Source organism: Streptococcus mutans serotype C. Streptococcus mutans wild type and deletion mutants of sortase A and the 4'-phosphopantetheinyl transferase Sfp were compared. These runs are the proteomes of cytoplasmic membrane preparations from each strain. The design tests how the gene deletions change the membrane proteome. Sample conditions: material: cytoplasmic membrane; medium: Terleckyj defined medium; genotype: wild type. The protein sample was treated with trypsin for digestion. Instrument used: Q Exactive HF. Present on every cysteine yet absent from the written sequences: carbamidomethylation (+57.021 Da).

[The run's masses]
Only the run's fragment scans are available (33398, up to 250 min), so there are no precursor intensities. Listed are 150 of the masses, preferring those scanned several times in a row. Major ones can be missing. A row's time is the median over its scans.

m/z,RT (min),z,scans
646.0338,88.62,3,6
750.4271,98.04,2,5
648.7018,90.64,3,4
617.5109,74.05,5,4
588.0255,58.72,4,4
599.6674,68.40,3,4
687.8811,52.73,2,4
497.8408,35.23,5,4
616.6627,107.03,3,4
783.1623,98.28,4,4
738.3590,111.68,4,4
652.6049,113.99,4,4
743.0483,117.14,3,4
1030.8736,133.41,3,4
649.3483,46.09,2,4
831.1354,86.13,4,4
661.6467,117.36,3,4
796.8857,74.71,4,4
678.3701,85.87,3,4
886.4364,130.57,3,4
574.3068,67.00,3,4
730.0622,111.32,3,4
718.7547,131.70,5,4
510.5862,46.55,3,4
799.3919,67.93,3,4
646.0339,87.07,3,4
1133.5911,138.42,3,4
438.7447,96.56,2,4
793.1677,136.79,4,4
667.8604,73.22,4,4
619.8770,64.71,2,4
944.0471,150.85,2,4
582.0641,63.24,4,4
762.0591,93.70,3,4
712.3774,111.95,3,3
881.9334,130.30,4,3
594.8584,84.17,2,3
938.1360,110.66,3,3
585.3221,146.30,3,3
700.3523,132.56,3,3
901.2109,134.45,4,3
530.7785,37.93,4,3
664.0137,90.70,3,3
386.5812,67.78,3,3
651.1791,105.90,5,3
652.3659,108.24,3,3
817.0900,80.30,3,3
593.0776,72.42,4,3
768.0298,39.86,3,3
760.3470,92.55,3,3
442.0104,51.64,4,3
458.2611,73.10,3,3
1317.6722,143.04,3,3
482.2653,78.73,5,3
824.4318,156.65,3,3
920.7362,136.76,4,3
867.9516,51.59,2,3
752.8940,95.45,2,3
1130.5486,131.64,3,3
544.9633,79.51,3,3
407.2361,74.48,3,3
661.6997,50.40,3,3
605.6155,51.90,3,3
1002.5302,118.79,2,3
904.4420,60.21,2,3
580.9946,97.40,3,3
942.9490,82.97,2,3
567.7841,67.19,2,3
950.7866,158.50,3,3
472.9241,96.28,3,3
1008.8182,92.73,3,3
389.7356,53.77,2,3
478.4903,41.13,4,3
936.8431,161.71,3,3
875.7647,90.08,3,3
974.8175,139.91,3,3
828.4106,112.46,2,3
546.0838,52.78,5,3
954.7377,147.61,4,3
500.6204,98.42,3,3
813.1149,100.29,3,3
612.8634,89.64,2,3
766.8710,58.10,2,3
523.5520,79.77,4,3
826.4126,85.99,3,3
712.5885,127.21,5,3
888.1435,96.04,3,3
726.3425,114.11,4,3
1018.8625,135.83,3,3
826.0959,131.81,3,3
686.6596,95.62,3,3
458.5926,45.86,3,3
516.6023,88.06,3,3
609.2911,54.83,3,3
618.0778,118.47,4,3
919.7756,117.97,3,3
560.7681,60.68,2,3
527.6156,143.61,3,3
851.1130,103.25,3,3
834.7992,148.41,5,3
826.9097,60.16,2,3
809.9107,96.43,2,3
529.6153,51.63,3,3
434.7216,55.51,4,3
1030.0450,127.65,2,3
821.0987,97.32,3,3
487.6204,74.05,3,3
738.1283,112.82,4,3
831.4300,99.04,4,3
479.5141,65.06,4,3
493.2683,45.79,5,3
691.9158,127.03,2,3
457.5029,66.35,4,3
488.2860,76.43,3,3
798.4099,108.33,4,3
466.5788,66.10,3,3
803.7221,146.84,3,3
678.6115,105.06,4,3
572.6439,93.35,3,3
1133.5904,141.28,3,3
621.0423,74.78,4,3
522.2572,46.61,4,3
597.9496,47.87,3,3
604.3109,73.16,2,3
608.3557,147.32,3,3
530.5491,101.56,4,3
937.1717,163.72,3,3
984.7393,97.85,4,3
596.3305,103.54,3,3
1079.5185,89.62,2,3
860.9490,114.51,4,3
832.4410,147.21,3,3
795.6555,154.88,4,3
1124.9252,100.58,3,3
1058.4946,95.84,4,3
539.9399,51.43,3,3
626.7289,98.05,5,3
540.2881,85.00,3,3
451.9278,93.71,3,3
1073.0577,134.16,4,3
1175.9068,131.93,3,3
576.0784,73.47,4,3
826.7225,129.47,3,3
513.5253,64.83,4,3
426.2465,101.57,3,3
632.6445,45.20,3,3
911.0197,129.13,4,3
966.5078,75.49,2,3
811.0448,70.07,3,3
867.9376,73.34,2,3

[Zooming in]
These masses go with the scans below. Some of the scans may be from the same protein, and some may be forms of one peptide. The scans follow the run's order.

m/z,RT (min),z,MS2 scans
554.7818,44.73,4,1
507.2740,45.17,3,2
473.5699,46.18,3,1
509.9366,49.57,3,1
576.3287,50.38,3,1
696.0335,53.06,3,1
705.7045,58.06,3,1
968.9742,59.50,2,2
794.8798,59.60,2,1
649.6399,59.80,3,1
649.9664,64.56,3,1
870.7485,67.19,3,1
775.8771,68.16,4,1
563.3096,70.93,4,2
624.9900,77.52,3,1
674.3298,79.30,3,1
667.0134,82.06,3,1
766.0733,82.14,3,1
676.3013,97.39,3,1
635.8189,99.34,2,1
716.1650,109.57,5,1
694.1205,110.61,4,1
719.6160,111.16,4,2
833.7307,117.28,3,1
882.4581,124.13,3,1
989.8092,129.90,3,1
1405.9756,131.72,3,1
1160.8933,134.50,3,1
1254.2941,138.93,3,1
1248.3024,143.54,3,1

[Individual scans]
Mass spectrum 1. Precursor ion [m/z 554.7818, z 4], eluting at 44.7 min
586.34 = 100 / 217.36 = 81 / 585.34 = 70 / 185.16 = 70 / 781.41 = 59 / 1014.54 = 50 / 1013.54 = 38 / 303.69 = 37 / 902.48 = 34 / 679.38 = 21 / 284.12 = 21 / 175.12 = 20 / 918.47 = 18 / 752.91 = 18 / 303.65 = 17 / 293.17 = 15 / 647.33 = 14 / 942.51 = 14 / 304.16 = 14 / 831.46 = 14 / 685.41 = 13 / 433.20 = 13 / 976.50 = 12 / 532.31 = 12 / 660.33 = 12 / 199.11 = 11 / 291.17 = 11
Proposed peptide: RLLEENYHFPEKNIEER
Est. probability: 90%
Explained peaks:
  175.12 y1
  304.16 y2
  433.20 y3
  660.33 y5
  918.47 b7

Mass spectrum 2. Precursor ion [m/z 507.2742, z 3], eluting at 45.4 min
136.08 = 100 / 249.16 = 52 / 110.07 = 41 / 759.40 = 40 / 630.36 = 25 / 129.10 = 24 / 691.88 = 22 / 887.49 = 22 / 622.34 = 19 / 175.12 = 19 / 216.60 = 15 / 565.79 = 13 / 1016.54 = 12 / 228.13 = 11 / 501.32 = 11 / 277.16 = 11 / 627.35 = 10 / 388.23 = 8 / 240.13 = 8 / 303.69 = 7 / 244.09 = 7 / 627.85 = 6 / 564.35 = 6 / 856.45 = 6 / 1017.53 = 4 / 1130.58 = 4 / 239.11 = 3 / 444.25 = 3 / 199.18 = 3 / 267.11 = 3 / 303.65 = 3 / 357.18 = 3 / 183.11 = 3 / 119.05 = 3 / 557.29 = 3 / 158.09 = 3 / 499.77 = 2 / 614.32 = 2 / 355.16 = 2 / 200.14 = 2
Proposed peptide: YILNEKEELNVR
Est. probability: 99%
Explained peaks:
  175.12 y1
  388.23 y3
  501.32 y4
  630.36 y5
  759.40 y6
  887.49 y7
  444.25 y7 2+
  1016.54 y8
  1130.58 y9
  565.79 y9 2+
  622.34 y10 2+
  277.16 b2
  158.09 y1-NH3
  499.77 y8-H2O 2+
  557.29 y9-NH3 2+
  249.16 a2
  200.14 int. LN-CO
  228.13 int. LN
  244.09 int. NE
  357.18 int. LNE
  136.08 imm(Y)

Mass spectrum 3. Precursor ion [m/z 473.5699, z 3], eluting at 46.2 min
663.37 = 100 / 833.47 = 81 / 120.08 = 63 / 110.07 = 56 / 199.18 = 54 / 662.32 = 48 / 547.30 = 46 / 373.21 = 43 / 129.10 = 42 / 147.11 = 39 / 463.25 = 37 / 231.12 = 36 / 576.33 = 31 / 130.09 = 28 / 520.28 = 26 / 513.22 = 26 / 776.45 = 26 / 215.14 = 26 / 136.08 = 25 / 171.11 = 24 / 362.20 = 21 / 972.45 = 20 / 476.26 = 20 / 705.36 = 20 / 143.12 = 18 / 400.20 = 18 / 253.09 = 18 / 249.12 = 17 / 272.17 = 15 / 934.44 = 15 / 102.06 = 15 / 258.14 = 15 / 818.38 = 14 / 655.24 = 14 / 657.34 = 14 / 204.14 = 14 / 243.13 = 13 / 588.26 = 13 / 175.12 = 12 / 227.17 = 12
Proposed peptide: LLEENYHFPEK
Est. probability: 99%
Explained peaks:
  147.11 y1
  373.21 y3
  520.28 y4
  657.34 y5
  934.44 y7
  227.17 b2
  129.10 y1-H2O
  130.09 y1-NH3
  258.14 y2-H2O
  588.26 y9-NH3 2+
  199.18 a2
  102.06 imm(E)
  110.07 imm(H)
  120.08 imm(F)
  136.08 imm(Y)

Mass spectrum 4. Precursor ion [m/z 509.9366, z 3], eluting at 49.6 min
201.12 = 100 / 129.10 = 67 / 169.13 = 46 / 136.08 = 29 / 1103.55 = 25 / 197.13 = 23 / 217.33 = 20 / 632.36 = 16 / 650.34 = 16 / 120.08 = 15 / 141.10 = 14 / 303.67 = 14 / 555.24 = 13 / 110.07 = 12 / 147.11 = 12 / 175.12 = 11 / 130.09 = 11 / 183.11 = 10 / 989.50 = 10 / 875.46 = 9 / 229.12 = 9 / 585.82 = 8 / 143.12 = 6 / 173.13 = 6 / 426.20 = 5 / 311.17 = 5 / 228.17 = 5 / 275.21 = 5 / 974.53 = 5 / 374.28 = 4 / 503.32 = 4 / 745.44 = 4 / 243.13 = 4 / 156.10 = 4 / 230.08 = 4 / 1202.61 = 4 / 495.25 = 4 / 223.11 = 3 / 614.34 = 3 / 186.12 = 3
Proposed peptide: DLPVNDEIEEVKK
Est. probability: 99%
Explained peaks:
  147.11 y1
  275.21 y2
  374.28 y3
  503.32 y4
  632.36 y5
  745.44 y6
  989.50 y8
  1103.55 y9
  1202.61 y10
  650.34 y11 2+
  229.12 b2
  129.10 y1-H2O
  130.09 y1-NH3
  614.34 y5-H2O
  201.12 a2
  311.17 int. PVN
  426.20 int. PVND
  555.24 int. PVNDE

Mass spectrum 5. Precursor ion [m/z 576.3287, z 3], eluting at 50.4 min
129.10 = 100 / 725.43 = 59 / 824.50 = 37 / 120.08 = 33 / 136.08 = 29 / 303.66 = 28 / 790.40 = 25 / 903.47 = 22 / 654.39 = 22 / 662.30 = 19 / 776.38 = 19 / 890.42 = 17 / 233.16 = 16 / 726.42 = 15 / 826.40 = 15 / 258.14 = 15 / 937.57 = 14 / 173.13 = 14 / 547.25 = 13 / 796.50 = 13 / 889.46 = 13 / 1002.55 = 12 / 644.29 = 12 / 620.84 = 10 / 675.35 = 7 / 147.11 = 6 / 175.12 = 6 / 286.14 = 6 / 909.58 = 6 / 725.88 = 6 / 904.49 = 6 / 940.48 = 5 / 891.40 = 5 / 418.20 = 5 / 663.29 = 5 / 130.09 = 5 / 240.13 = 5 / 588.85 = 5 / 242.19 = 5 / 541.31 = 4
Proposed peptide: AIREALAVLKEQEEK
Est. probability: 99%
Explained peaks:
  147.11 y1
  662.30 y5
  790.40 y6
  903.47 y7
  1002.55 y8
  541.31 b5
  654.39 b6
  725.43 b7
  824.50 b8
  937.57 b9
  726.42 b13 2+
  129.10 y1-H2O
  130.09 y1-NH3
  258.14 y2-H2O
  644.29 y5-H2O
  620.84 y11-NH3 2+
  588.85 b11-H2O 2+
  796.50 a8
  909.58 a9
  242.19 int. LK

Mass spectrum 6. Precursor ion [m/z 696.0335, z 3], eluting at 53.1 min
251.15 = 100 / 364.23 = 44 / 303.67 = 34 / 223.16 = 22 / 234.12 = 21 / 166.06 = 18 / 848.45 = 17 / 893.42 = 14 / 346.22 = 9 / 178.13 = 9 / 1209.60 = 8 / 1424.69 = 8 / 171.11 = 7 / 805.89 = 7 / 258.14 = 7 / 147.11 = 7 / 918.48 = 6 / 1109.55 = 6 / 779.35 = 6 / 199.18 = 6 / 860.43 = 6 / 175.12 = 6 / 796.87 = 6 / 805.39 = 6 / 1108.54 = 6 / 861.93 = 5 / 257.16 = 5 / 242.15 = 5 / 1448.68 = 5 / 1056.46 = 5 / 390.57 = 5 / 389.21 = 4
Proposed peptide: LHLIGQSQTTFREWNQK
Est. probability: 99%
Explained peaks:
  147.11 y1
  389.21 y3
  860.43 y6
  1108.54 y8
  1209.60 y9
  1424.69 y11
  805.39 y13 2+
  861.93 y14 2+
  918.48 y15 2+
  251.15 b2
  364.23 b3
  257.16 y2-H2O
  258.14 y2-NH3
  796.87 y13-NH3 2+
  346.22 b3-H2O
  223.16 a2
  171.11 int. IG
  805.89 y13 2+ M+1
  1109.55 y8 M+1

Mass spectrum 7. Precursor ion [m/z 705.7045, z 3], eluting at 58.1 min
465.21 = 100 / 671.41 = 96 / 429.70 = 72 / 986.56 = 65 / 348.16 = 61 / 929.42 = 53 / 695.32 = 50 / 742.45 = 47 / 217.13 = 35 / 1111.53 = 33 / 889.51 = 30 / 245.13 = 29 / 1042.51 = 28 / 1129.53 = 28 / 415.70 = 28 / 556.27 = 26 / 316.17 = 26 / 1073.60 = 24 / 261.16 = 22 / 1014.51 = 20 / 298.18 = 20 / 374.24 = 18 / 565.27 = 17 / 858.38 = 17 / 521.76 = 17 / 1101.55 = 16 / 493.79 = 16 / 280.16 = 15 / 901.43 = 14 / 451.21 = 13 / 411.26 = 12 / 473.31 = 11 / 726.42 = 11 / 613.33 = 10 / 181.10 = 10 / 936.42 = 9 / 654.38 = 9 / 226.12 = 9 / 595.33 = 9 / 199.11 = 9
Proposed peptide: TANRHDYALSPFAPTVLNK
Est. probability: 99%
Explained peaks:
  261.16 y2
  374.24 y3
  473.31 y4
  671.41 y6
  742.45 y7
  889.51 y8
  986.56 y9
  493.79 y9 2+
  1073.60 y10
  695.32 b6
  348.16 b6 2+
  858.38 b7
  429.70 b7 2+
  929.42 b8
  465.21 b8 2+
  1042.51 b9
  521.76 b9 2+
  1129.53 b10
  565.27 b10 2+
  654.38 y6-NH3
  1111.53 b10-H2O
  556.27 b10-H2O 2+
  901.43 a8
  1014.51 a9
  1101.55 a10
  181.10 int. PT-H2O
  199.11 int. PT
  217.13 int. PF-CO
  245.13 int. PF
  280.16 int. LSP-H2O
  298.18 int. LSP
  316.17 int. PFA
  411.26 int. PTVL
  613.33 int. PFAPTV

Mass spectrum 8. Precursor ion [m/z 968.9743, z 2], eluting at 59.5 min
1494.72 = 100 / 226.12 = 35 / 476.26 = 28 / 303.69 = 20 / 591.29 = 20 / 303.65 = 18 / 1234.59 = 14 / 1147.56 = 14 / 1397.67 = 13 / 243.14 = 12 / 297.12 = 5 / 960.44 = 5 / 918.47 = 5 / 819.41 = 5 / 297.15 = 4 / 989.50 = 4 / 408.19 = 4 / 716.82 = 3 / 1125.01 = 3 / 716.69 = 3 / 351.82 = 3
Proposed peptide: EANKPYSGTAVIDDFGPR
Est. probability: 99%
Explained peaks:
  476.26 y4
  591.29 y5
  819.41 y7
  918.47 y8
  989.50 y9
  1147.56 y11
  1234.59 y12
  1397.67 y13
  1494.72 y14
  297.12 b3-H2O
  960.44 parent-NH3 2+
  243.14 int. NK

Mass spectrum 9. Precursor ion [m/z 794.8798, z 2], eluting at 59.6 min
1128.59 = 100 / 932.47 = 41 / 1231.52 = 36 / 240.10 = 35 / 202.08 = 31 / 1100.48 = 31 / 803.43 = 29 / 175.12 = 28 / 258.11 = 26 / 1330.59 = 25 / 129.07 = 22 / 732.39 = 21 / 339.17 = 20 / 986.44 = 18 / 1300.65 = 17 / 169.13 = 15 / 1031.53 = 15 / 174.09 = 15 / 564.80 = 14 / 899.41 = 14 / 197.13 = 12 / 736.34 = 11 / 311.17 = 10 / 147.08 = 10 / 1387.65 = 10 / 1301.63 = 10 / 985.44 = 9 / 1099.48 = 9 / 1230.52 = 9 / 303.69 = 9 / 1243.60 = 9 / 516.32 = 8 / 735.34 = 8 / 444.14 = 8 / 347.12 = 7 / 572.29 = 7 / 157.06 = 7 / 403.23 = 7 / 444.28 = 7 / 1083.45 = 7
Proposed peptide: NSSGDPVEASEILDR
Est. probability: 99%
Explained peaks:
  175.12 y1
  403.23 y3
  516.32 y4
  732.39 y6
  803.43 y7
  932.47 y8
  1031.53 y9
  1128.59 y10
  564.80 y10 2+
  1243.60 y11
  1300.65 y12
  1387.65 y13
  202.08 b2
  444.14 b5-NH3
  174.09 a2
  169.13 int. PV-CO
  197.13 int. PV
  347.12 int. SSGD

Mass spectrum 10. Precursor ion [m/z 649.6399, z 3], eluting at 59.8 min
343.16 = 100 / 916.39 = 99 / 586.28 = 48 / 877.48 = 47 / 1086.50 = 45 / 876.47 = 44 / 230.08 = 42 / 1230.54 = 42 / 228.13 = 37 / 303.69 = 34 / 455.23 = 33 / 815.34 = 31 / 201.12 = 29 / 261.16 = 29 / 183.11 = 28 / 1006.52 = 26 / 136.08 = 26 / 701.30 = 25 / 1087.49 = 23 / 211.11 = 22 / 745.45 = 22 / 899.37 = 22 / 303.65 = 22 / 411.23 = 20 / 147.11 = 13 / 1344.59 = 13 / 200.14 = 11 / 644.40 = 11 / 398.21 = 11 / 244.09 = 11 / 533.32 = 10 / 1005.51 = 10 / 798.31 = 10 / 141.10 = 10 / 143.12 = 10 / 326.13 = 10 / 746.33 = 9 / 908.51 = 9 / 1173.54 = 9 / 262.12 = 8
Proposed peptide: INDIFNGSGITNDMGHNK
Est. probability: 99%
Explained peaks:
  147.11 y1
  261.16 y2
  398.21 y3
  455.23 y4
  586.28 y5
  701.30 y6
  815.34 y7
  916.39 y8
  1086.50 y10
  1173.54 y11
  1230.54 y12
  1344.59 y13
  746.33 y14 2+
  228.13 b2
  343.16 b3
  798.31 y7-NH3
  899.37 y8-NH3
  211.11 b2-NH3
  326.13 b3-NH3
  200.14 a2
  230.08 int. ND
  262.12 int. FN

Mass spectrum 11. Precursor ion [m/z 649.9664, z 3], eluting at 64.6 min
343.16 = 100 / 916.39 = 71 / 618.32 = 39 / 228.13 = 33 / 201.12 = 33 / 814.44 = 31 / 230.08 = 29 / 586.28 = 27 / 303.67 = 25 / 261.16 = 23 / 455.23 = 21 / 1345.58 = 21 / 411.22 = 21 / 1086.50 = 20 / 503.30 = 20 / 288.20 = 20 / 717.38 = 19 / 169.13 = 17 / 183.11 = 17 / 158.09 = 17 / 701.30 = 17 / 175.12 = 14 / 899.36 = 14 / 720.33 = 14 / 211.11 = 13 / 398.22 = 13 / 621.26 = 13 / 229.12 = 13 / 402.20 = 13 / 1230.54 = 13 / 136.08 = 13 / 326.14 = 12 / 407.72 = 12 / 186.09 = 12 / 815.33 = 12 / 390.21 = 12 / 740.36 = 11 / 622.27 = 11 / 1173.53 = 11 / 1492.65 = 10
Compared with scan 10, this peptide measures about 0.98 Da heavier. Shared peaks include scan 10's y3, y4, y5, y6, y8, y10, y11 and y12. Moved by the same mass: scan 10's y13 to 1345.58.
Proposed peptide: INDIFN[Deamidated]GSGITNDMGHNK
Est. probability: 98%
Explained peaks:
  261.16 y2
  398.22 y3
  455.23 y4
  586.28 y5
  701.30 y6
  916.39 y8
  1086.50 y10
  1173.53 y11
  1230.54 y12
  1345.58 y13
  1492.65 y14
  228.13 b2
  343.16 b3
  899.36 y8-NH3
  211.11 b2-NH3
  326.14 b3-NH3
  201.12 int. DI-CO
  229.12 int. DI
  230.08 int. ND

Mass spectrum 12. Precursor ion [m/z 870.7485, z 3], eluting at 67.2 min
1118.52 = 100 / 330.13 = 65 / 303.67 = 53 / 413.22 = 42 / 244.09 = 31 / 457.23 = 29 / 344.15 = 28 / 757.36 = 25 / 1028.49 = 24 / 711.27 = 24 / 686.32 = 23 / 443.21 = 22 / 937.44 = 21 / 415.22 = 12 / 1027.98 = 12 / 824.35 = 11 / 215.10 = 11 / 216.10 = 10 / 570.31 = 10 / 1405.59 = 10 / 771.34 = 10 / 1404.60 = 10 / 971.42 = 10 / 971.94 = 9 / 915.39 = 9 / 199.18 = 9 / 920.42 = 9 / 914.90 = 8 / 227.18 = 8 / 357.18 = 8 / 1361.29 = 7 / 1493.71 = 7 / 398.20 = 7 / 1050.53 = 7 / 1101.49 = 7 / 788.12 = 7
Proposed peptide: VDDLLLITADHGNDPTYAGTDHTR
Est. probability: 99%
Explained peaks:
  413.22 y3
  686.32 y6
  757.36 y7
  920.42 y8
  1118.52 y10
  771.34 y14 2+
  914.90 y17 2+
  1027.98 y19 2+
  215.10 b2
  330.13 b3
  443.21 b4
  1101.49 y10-NH3
  415.22 a4
  199.18 int. LL-CO
  227.18 int. LL
  344.15 int. DDL
  457.23 int. DDLL
  1028.49 y19 2+ M+1

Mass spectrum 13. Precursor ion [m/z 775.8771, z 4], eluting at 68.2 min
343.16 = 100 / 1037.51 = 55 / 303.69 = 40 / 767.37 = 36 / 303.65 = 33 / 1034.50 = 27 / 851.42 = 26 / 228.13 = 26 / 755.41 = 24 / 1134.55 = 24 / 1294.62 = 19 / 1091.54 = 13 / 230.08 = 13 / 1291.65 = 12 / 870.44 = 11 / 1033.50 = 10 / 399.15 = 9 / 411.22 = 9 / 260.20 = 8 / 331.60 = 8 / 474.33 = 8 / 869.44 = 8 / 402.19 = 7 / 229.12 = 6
Proposed peptide: INDIFN[Deamidated]GSGITNDMGHNKSNSHGVDTLIK at M+1
Est. probability: 50%
Alternatives: INDIFNGSGITNDMGHNKSNSHGVDTLIK at M+2, 5%
Explained peaks, assuming the first:
  260.20 y2
  474.33 y4
  869.44 y16 2+
  1034.50 y19 2+
  228.13 b2
  343.16 b3

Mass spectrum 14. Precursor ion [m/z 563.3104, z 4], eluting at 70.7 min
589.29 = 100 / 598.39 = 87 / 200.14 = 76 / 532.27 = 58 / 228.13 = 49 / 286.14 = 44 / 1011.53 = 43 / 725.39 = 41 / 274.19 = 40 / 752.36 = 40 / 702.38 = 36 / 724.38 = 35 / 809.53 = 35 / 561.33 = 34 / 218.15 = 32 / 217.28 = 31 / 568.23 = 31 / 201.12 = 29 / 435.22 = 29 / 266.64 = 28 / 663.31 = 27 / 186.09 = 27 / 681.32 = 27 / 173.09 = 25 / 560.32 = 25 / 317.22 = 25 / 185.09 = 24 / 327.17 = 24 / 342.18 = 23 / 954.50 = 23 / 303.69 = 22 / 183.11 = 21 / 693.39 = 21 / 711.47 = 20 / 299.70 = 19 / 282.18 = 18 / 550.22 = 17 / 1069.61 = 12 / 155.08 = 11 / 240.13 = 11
Proposed peptide: AEEHTIALGQMTEKIPAIVAK
Est. probability: 90%
Explained peaks:
  218.15 y2
  317.22 y3
  598.39 y6
  299.70 y6 2+
  711.47 y7
  693.39 y13 2+
  568.23 b5
  681.32 b6
  752.36 b7
  200.14 y2-H2O
  201.12 y2-NH3
  663.31 b6-H2O
  173.09 a2
  282.18 int. IPA

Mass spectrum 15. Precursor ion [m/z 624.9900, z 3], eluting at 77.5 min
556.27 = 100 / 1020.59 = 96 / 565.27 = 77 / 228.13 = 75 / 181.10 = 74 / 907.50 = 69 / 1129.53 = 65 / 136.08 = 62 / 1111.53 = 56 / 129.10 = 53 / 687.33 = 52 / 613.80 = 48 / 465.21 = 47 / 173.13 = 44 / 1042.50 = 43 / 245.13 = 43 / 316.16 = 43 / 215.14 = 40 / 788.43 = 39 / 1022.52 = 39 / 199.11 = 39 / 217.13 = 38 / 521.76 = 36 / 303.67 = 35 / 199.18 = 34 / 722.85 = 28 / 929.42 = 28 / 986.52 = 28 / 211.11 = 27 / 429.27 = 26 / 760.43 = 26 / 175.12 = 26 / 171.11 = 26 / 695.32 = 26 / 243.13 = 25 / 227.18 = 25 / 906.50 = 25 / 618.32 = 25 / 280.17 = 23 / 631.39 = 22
Compared with scan 7, the neutral mass is about 242.14 Da lighter. Recurring here: that scan's b6, b8, b8 2+, b9, b9 2+, b10 and b10 2+. Moved by the same mass: that scan's y6 to 429.27 (y4 here).
Proposed peptide: TANRHDYALSPFAPTVL
Est. probability: 90%
Explained peaks:
  429.27 y4
  695.32 b6
  929.42 b8
  465.21 b8 2+
  1042.50 b9
  521.76 b9 2+
  1129.53 b10
  565.27 b10 2+
  613.80 b11 2+
  687.33 b12 2+
  722.85 b13 2+
  1111.53 b10-H2O
  556.27 b10-H2O 2+
  171.11 int. PT-CO
  181.10 int. PT-H2O
  199.11 int. PT
  217.13 int. PF-CO
  245.13 int. PF
  316.16 int. PFA
  136.08 imm(Y)

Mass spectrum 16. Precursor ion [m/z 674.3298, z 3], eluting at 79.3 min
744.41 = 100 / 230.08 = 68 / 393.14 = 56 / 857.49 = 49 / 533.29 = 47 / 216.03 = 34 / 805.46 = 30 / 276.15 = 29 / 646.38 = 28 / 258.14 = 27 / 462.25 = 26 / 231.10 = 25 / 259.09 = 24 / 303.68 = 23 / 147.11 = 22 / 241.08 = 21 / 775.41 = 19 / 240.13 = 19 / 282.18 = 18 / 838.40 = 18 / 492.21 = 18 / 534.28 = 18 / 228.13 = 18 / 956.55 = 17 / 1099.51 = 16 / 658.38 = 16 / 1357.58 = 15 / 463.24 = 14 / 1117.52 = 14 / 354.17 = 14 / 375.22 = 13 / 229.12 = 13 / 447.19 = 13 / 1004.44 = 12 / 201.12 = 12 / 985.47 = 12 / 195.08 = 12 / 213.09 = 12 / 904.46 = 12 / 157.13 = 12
Proposed peptide: EELNVRDFNEEIASVEK
Est. probability: 99%
Explained peaks:
  147.11 y1
  276.15 y2
  375.22 y3
  462.25 y4
  533.29 y5
  646.38 y6
  775.41 y7
  904.46 y8
  259.09 b2
  1117.52 b9
  258.14 y2-H2O
  241.08 b2-H2O
  354.17 b3-H2O
  838.40 b7-H2O
  985.47 b8-H2O
  1099.51 b9-H2O
  1357.58 b11-H2O
  231.10 a2
Further peaks fit a co-eluting peptide: DNYVIPLAMANK, 2+, precursor 674.85. Ions: b2 230.08, b3 393.14, b4 492.21, y7 744.41, y8 857.49, y9 956.55

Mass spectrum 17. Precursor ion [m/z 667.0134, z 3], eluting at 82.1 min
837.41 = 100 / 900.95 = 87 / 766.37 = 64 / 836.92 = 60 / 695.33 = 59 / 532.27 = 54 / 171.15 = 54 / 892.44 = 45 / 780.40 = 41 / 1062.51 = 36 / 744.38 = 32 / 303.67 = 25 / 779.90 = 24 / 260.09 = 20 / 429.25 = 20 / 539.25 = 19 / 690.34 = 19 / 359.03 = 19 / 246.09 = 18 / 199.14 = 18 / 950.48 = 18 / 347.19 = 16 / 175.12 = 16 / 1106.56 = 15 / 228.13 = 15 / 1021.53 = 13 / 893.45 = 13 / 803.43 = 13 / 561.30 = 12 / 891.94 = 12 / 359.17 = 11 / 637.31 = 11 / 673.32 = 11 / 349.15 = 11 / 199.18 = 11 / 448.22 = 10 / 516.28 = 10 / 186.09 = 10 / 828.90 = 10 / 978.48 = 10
Proposed peptide: VVQNATLTEQLLQYSNR and a sodium ion in place of a proton (+21.982 Da), position not fixed by the fragments
Est. probability: 90%
Explained peaks:
  175.12 y1
  539.25 y4
  780.40 y6
  1021.53 y8
  637.31 y10 2+
  744.38 y12 2+
  779.90 y13 2+
  836.92 y14 2+
  900.95 y15 2+
  950.48 y16 2+
  199.14 b2
  978.48 b9
  359.17 y3-NH3
  891.94 y15-H2O 2+
  892.44 y15-NH3 2+
  171.15 a2
  186.09 int. NA
  228.13 int. VQ
  837.41 y14 2+ M+1

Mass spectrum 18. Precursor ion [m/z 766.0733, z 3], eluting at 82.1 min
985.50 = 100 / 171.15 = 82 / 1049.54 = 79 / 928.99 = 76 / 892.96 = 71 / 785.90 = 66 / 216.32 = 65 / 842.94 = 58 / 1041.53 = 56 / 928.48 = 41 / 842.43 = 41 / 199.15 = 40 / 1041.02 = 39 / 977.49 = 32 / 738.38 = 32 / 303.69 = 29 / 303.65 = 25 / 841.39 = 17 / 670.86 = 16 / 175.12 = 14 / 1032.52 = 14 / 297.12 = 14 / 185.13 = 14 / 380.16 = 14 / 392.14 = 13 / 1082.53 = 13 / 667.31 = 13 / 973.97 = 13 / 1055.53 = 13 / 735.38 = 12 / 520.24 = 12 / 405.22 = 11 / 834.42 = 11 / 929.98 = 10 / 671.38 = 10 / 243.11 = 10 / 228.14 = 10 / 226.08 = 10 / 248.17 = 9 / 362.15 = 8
Against scan 17, the neutral mass is about 297.18 Da heavier. Shared peaks include scan 17's b2 and y1. Shifted by that mass, divided by the ion's charge: scan 17's y10 2+ to 785.90 (y12 2+ here), y12 2+ to 892.96 (y14 2+ here), y13 2+ to 928.48 (y15 2+ here), y14 2+ to 985.50 (y16 2+ here), y15 2+ to 1049.54 (y17 2+ here).
Proposed peptide: VVQNATLTEQLLQYSNRYR
Est. probability: 99%
Explained peaks:
  175.12 y1
  670.86 y10 2+
  735.38 y11 2+
  785.90 y12 2+
  842.43 y13 2+
  892.96 y14 2+
  928.48 y15 2+
  985.50 y16 2+
  1049.54 y17 2+
  199.15 b2
  841.39 y6-NH3
  1082.53 y8-NH3
  1041.02 y17-NH3 2+
  171.15 a2
  228.14 int. VQ
  243.11 int. QN
  842.94 y13 2+ M+1
  928.99 y15 2+ M+1

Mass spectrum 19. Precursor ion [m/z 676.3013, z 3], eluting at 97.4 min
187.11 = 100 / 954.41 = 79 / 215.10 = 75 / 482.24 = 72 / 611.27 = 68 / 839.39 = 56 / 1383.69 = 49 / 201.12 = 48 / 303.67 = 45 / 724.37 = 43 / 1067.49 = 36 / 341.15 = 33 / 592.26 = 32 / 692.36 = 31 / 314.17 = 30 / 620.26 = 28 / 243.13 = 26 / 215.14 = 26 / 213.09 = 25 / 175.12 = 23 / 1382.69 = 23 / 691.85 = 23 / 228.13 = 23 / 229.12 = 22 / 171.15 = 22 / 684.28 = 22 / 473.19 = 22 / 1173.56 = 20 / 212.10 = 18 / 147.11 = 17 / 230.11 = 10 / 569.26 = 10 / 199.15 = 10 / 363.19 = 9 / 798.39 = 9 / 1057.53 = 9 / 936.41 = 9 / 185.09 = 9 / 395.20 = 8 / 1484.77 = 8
Proposed peptide: LEDDFPDQLDDLESGYR
Est. probability: 99%
Explained peaks:
  175.12 y1
  395.20 y3
  482.24 y4
  611.27 y5
  724.37 y6
  839.39 y7
  954.41 y8
  1067.49 y9
  243.13 b2
  473.19 b4
  620.26 b5
  936.41 y8-H2O
  215.14 a2
  592.26 a5
  185.09 int. PD-CO
  201.12 int. LD-CO
  213.09 int. PD
  229.12 int. LD
  341.15 int. PDQ
  569.26 int. PDQLD
  684.28 int. PDQLDD

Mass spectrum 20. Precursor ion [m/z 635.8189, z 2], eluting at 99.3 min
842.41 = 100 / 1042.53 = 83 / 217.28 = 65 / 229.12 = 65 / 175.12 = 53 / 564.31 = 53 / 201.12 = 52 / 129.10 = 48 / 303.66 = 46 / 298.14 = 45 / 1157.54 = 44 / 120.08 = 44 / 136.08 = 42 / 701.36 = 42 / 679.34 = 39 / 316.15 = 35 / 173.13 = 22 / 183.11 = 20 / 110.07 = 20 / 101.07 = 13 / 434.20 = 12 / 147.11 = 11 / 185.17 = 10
Proposed peptide: IDSLYDIFER
Est. probability: 99%
Explained peaks:
  175.12 y1
  564.31 y4
  679.34 y5
  842.41 y6
  1042.53 y8
  1157.54 y9
  229.12 b2
  316.15 b3
  434.20 y3-NH3
  298.14 b3-H2O
  201.12 a2
  120.08 imm(F)
  136.08 imm(Y)

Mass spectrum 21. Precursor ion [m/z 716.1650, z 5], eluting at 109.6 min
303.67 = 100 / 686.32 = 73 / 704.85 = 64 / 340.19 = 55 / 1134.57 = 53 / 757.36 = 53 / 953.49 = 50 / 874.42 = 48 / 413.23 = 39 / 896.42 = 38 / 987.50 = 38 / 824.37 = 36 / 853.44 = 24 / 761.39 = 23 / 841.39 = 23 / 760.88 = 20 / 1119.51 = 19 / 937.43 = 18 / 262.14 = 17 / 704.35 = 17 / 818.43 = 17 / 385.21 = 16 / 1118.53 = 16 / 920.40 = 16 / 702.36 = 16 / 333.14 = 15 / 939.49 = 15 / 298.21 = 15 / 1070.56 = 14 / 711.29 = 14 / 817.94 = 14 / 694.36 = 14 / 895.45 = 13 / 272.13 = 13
Compared with scan 12, this peptide measures about 966.56 Da heavier. Shared peaks include that scan's y3, y6, y7 and y10.
Proposed peptide: LPEIIAAMKVDDLLLITADHGNDPTYAGTDHTR
Est. probability: 60%
Explained peaks:
  413.23 y3
  686.32 y6
  757.36 y7
  1118.53 y10
  340.19 b3
  298.21 int. IIA

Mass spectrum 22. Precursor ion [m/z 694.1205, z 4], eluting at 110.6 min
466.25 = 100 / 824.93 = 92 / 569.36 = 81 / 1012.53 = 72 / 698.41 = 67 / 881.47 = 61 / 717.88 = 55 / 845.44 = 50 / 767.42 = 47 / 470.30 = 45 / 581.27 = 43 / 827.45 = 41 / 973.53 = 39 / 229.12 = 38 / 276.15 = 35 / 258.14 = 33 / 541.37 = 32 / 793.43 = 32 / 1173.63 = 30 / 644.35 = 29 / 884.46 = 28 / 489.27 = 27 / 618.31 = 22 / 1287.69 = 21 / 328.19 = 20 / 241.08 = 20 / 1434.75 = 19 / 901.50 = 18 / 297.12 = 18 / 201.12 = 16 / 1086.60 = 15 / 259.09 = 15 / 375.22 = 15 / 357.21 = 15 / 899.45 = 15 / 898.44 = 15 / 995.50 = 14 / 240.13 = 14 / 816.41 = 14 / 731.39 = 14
Proposed peptide: KLDLVEEGQLDVFNSLKNIENVEK
Est. probability: 99%
Explained peaks:
  276.15 y2
  375.22 y3
  489.27 y4
  618.31 y5
  731.39 y6
  845.44 y7
  973.53 y8
  1086.60 y9
  1173.63 y10
  1287.69 y11
  644.35 y11 2+
  1434.75 y12
  717.88 y12 2+
  767.42 y13 2+
  824.93 y14 2+
  881.47 y15 2+
  357.21 b3
  470.30 b4
  569.36 b5
  698.41 b6
  827.45 b7
  884.46 b8
  1012.53 b9
  258.14 y2-H2O
  816.41 y14-NH3 2+
  995.50 b9-NH3
  541.37 a5
  201.12 int. SL
  229.12 int. LD
  241.08 int. EE-H2O
  259.09 int. EE
  328.19 int. DLV
Further peaks fit a co-eluting peptide: ALHDNFSIKEGLMTTIHAYTGDQMVLDGPHR, 5+, precursor 694.34. Ions: y4 466.25, y5 581.27, y7 793.43, b8 898.44

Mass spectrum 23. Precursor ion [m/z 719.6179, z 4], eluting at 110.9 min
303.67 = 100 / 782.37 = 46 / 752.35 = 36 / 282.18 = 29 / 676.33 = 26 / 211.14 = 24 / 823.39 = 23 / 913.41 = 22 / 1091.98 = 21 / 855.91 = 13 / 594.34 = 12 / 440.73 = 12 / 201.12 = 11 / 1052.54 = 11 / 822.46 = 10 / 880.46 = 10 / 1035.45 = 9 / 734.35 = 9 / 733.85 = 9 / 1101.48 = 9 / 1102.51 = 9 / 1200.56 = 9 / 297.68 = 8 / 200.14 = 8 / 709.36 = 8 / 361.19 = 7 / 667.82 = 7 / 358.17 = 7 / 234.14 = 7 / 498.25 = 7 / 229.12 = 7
Proposed peptide: IPAIVAKLEDDFPDQLDDLESGYRR
Est. probability: 90%
Explained peaks:
  880.46 y7
  440.73 y7 2+
  498.25 y8 2+
  676.33 y11 2+
  733.85 y12 2+
  782.37 y13 2+
  855.91 y14 2+
  913.41 y15 2+
  1035.45 y17 2+
  211.14 b2
  282.18 b3
  667.82 y11-NH3 2+
  200.14 int. AK
  734.35 y12 2+ M+1

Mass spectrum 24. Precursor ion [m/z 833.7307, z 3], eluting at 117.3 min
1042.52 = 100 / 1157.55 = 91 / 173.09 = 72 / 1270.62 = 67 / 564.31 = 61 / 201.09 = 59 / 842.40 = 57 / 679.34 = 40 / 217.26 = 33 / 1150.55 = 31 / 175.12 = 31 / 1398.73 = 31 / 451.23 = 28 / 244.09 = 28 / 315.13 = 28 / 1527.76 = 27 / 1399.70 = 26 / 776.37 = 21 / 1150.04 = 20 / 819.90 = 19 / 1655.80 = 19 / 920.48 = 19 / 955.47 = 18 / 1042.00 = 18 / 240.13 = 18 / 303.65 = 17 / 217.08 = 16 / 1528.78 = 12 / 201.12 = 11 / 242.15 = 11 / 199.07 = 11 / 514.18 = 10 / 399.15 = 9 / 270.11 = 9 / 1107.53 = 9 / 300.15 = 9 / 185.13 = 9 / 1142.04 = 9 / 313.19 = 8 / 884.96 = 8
Against scan 20, the neutral mass is about 1228.55 Da heavier. Recurring here: that scan's y1, y4, y5, y6, y8 and y9.
Proposed peptide: AESENEAIQEKIDSLYDIFER
Est. probability: 99%
Explained peaks:
  175.12 y1
  451.23 y3
  564.31 y4
  679.34 y5
  842.40 y6
  955.47 y7
  1042.52 y8
  1157.55 y9
  1270.62 y10
  1398.73 y11
  1527.76 y12
  1655.80 y13
  884.96 y14 2+
  920.48 y15 2+
  1042.00 y17 2+
  1150.04 y19 2+
  201.09 b2
  819.90 y13-NH3 2+
  270.11 b3-H2O
  399.15 b4-H2O
  514.18 b5-NH3
  173.09 a2
  185.13 int. AI
  199.07 int. ES-H2O
  201.12 int. SL
  217.08 int. ES
  242.15 int. IQ
  244.09 int. EN
  313.19 int. AIQ
  315.13 int. NEA

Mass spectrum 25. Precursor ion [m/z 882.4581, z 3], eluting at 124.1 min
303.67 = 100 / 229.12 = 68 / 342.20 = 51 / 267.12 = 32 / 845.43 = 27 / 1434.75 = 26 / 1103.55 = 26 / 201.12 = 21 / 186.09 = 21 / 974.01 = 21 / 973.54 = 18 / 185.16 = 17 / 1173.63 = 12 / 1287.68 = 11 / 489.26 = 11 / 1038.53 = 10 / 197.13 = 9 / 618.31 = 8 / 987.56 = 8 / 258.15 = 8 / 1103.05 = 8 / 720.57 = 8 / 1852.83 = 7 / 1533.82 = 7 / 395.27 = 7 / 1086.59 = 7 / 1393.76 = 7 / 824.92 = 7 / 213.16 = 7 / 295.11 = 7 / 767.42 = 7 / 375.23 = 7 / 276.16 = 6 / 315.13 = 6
Against scan 22, the neutral mass is about 128.10 Da lighter. Shared peaks include scan 22's y5, y7, y8, y10, y11, y12, y13 2+ and y14 2+. Shifted by that mass: scan 22's b3 to 229.12 (b2 here), b4 to 342.20 (b3 here).
Proposed peptide: LDLVEEGQLDVFNSLKNIENVEK
Est. probability: 99%
Explained peaks:
  276.16 y2
  375.23 y3
  489.26 y4
  618.31 y5
  845.43 y7
  973.54 y8
  1173.63 y10
  1287.68 y11
  1434.75 y12
  1533.82 y13
  767.42 y13 2+
  824.92 y14 2+
  974.01 y17 2+
  1038.53 y18 2+
  1103.05 y19 2+
  229.12 b2
  342.20 b3
  258.15 y2-H2O
  201.12 a2
  185.16 int. LV-CO
  186.09 int. GQ
  213.16 int. LV
  315.13 int. EGQ

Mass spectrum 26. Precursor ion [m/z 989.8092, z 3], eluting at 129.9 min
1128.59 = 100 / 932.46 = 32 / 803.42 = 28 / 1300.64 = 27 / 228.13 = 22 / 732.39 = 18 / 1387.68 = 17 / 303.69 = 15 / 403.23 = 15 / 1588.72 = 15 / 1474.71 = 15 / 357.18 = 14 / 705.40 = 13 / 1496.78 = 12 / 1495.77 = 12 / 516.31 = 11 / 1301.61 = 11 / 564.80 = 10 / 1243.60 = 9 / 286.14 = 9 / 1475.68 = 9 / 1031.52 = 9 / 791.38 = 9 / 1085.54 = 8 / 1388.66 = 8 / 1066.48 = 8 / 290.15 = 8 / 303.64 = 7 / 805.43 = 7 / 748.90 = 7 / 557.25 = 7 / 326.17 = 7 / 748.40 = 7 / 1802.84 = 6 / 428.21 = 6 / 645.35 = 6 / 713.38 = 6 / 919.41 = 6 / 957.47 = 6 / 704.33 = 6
Relative to scan 9, this peptide measures about 1378.66 Da heavier. The peaks in common include that scan's y7, y8, y9, y10, y10 2+, y11, y12 and y13.
Proposed peptide: NIEAEFSQFVTLNSSGDPVEASEILDR
Est. probability: 99%
Explained peaks:
  290.15 y2
  403.23 y3
  516.31 y4
  645.35 y5
  732.39 y6
  803.42 y7
  932.46 y8
  1031.52 y9
  1128.59 y10
  564.80 y10 2+
  1243.60 y11
  1300.64 y12
  1387.68 y13
  1474.71 y14
  1588.72 y15
  228.13 b2
  357.18 b3
  428.21 b4
  557.25 b5
  704.33 b6
  919.41 b8
  1066.48 b9
  326.17 int. PVE

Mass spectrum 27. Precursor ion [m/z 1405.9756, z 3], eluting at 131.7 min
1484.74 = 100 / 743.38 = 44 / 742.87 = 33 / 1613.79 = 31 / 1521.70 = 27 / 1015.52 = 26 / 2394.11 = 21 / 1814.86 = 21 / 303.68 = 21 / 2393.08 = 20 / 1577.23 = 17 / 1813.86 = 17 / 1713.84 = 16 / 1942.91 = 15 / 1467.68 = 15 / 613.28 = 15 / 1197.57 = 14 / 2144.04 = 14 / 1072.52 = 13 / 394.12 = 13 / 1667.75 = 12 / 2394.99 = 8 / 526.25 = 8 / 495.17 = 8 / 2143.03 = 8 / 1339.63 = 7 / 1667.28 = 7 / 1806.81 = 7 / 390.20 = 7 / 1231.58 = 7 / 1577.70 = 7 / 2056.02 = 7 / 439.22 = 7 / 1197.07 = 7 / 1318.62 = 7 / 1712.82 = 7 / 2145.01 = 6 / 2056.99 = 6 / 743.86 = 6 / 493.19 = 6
Proposed peptide: LFETDYDYQGSFDEISYSLETVEPGVTDRFVSSYEK
Est. probability: 90%
Explained peaks:
  439.22 y3
  526.25 y4
  613.28 y5
  1015.52 y8
  1231.58 y10
  1484.74 y13
  742.87 y13 2+
  1613.79 y14
  1712.82 y15
  1813.86 y16
  1942.91 y17
  2056.02 y18
  2143.03 y19
  1197.07 y21 2+
  390.20 b3
  394.12 int. DYD
  493.19 int. FETD
  495.17 int. TDYD
  743.38 y13 2+ M+1
  1197.57 y21 2+ M+1
  1814.86 y16 M+1
  2144.04 y19 M+1

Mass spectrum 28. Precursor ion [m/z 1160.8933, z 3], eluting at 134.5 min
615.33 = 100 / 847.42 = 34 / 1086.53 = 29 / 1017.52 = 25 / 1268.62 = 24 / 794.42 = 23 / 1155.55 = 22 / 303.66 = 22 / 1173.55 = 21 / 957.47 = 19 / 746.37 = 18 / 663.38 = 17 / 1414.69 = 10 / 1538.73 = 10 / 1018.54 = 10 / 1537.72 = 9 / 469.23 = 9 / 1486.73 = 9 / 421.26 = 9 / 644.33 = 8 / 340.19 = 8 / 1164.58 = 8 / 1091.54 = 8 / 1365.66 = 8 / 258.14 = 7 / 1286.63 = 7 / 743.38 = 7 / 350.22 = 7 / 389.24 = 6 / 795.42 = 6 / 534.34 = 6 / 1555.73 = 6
Proposed peptide: VLHALEMYESLQASIEEGDSNFGITMPEIEK
Est. probability: 99%
Explained peaks:
  389.24 y3
  615.33 y5
  746.37 y6
  847.42 y7
  1017.52 y9
  1164.58 y10
  1365.66 y12
  1537.72 y14
  350.22 b3
  421.26 b4
  534.34 b5
  663.38 b6
  794.42 b7
  957.47 b8
  1086.53 b9
  1173.55 b10
  1286.63 b11
  1414.69 b12
  743.38 b13 2+
  258.14 y2-H2O
  1155.55 b10-H2O
  1268.62 b11-H2O
  1555.73 b14-NH3
  340.19 int. PEI
  469.23 int. PEIE
  1538.73 y14 M+1

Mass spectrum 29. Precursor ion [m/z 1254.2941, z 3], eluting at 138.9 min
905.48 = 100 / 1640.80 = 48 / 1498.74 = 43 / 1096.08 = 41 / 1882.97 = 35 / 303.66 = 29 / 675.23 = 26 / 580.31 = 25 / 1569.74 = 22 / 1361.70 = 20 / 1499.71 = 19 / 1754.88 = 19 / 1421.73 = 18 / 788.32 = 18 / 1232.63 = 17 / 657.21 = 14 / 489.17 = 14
Proposed peptide: Q[Deamidated]M[Oxidation]ETGELIIYTSADPVLQIAAHEDVIPLDELYR at M+1
Est. probability: 40%
Alternatives: QM[Oxidation]ETGELIIYTSADPVLQIAAHEDVIPLDELYR at M+2, 20%
Explained peaks, assuming the first:
  580.31 y4
  905.48 y7
  1232.63 y10
  1361.70 y11
  1498.74 y12
  1640.80 y14
  1096.08 y19 2+
  489.17 b4-H2O
  675.23 b6-H2O
  788.32 b7-H2O

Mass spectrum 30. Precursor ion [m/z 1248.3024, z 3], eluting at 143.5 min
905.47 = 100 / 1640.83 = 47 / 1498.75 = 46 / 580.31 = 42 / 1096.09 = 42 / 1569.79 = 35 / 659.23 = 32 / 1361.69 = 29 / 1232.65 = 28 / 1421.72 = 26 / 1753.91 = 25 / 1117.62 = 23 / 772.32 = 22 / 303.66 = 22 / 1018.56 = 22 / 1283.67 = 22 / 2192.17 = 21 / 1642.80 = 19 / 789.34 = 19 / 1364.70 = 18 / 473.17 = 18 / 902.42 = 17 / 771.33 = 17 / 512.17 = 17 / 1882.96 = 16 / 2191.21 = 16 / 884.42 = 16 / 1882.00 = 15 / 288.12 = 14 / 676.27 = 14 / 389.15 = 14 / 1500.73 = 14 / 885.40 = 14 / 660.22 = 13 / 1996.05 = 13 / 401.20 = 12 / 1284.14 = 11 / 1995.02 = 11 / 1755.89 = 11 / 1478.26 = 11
Proposed peptide: QMETGELIIYTSADPVLQIAAHEDVIPLDELYR
Est. probability: 99%
Explained peaks:
  580.31 y4
  905.47 y7
  1018.56 y8
  1117.62 y9
  1232.65 y10
  1361.69 y11
  1498.75 y12
  1569.79 y13
  1640.83 y14
  1753.91 y15
  2191.21 y19
  1096.09 y19 2+
  1364.70 y24 2+
  389.15 b3
  676.27 b6
  789.34 b7
  902.42 b8
  473.17 b4-NH3
  659.23 b6-NH3
  771.33 b7-H2O
  772.32 b7-NH3
  884.42 b8-H2O
  885.40 b8-NH3
  288.12 int. ETG
  401.20 int. TGEL

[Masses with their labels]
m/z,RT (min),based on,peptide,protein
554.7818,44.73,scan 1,RLLEENYHFPEKNIEER,ezrA
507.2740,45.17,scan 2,YILNEKEELNVR,ezrA
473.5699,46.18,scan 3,LLEENYHFPEK,ezrA
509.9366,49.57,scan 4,DLPVNDEIEEVKK,ezrA
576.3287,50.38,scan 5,AIREALAVLKEQEEK,ezrA
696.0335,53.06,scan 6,LHLIGQSQTTFREWNQK,ezrA
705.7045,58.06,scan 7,TANRHDYALSPFAPTVLNK,deoB
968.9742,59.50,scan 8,EANKPYSGTAVIDDFGPR,deoB
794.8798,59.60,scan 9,NSSGDPVEASEILDR,ezrA
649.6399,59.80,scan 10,INDIFNGSGITNDMGHNK,deoB
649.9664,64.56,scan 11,INDIFN[Deamidated]GSGITNDMGHNK,deoB
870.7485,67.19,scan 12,VDDLLLITADHGNDPTYAGTDHTR,deoB
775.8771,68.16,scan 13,INDIFN[Deamidated]GSGITNDMGHNKSNSHGVDTLIK at M+1 (uncertain),"deoB, if the peptide is right"
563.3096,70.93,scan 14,AEEHTIALGQMTEKIPAIVAK,ezrA
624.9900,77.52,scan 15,TANRHDYALSPFAPTVL,deoB
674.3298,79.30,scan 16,EELNVRDFNEEIASVEK,ezrA
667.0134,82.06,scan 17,VVQNATLTEQLLQYSNR with a sodium ion in place of a proton (+21.982 Da); the site is not settled,ezrA
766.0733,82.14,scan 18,VVQNATLTEQLLQYSNRYR,ezrA
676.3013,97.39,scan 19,LEDDFPDQLDDLESGYR,ezrA
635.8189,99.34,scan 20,IDSLYDIFER,ezrA
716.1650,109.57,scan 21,LPEIIAAMKVDDLLLITADHGNDPTYAGTDHTR (uncertain),"deoB, if the peptide is right"
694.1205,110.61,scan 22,KLDLVEEGQLDVFNSLKNIENVEK,ezrA
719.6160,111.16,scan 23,IPAIVAKLEDDFPDQLDDLESGYRR,ezrA
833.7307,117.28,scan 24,AESENEAIQEKIDSLYDIFER,ezrA
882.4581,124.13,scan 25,LDLVEEGQLDVFNSLKNIENVEK,ezrA
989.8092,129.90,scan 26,NIEAEFSQFVTLNSSGDPVEASEILDR,ezrA
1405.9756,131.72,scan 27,LFETDYDYQGSFDEISYSLETVEPGVTDRFVSSYEK,ezrA
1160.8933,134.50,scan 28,VLHALEMYESLQASIEEGDSNFGITMPEIEK,ezrA
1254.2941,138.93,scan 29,Q[Deamidated]M[Oxidation]ETGELIIYTSADPVLQIAAHEDVIPLDELYR at M+1 (only a guess),"deoB, if the peptide is right"
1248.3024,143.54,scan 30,QMETGELIIYTSADPVLQIAAHEDVIPLDELYR,deoB

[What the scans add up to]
- Scans 1, 2, 3, 4, 5, 6, 9, 14, 16, 17, 18, 19, 20, 22, 23, 24, 25, 26, 27 and 28: 20 peptides of Septation ring formation regulator EzrA (ezrA, Q8DTQ3). These scans cover residues 46-75, 126-140, 145-175, 179-260, 283-303, 343-365, 394-417, 498-516 and 532-567 of its 574 residues.
- Scans 7, 8, 10, 11, 12, 15 and 30: 6 peptides of Phosphopentomutase (deoB, Q8DTU0). These scans cover residues 134-184, 218-236, 250-267 and 330-353 of its 403 residues. Scans 13, 21 and 29 may belong here too.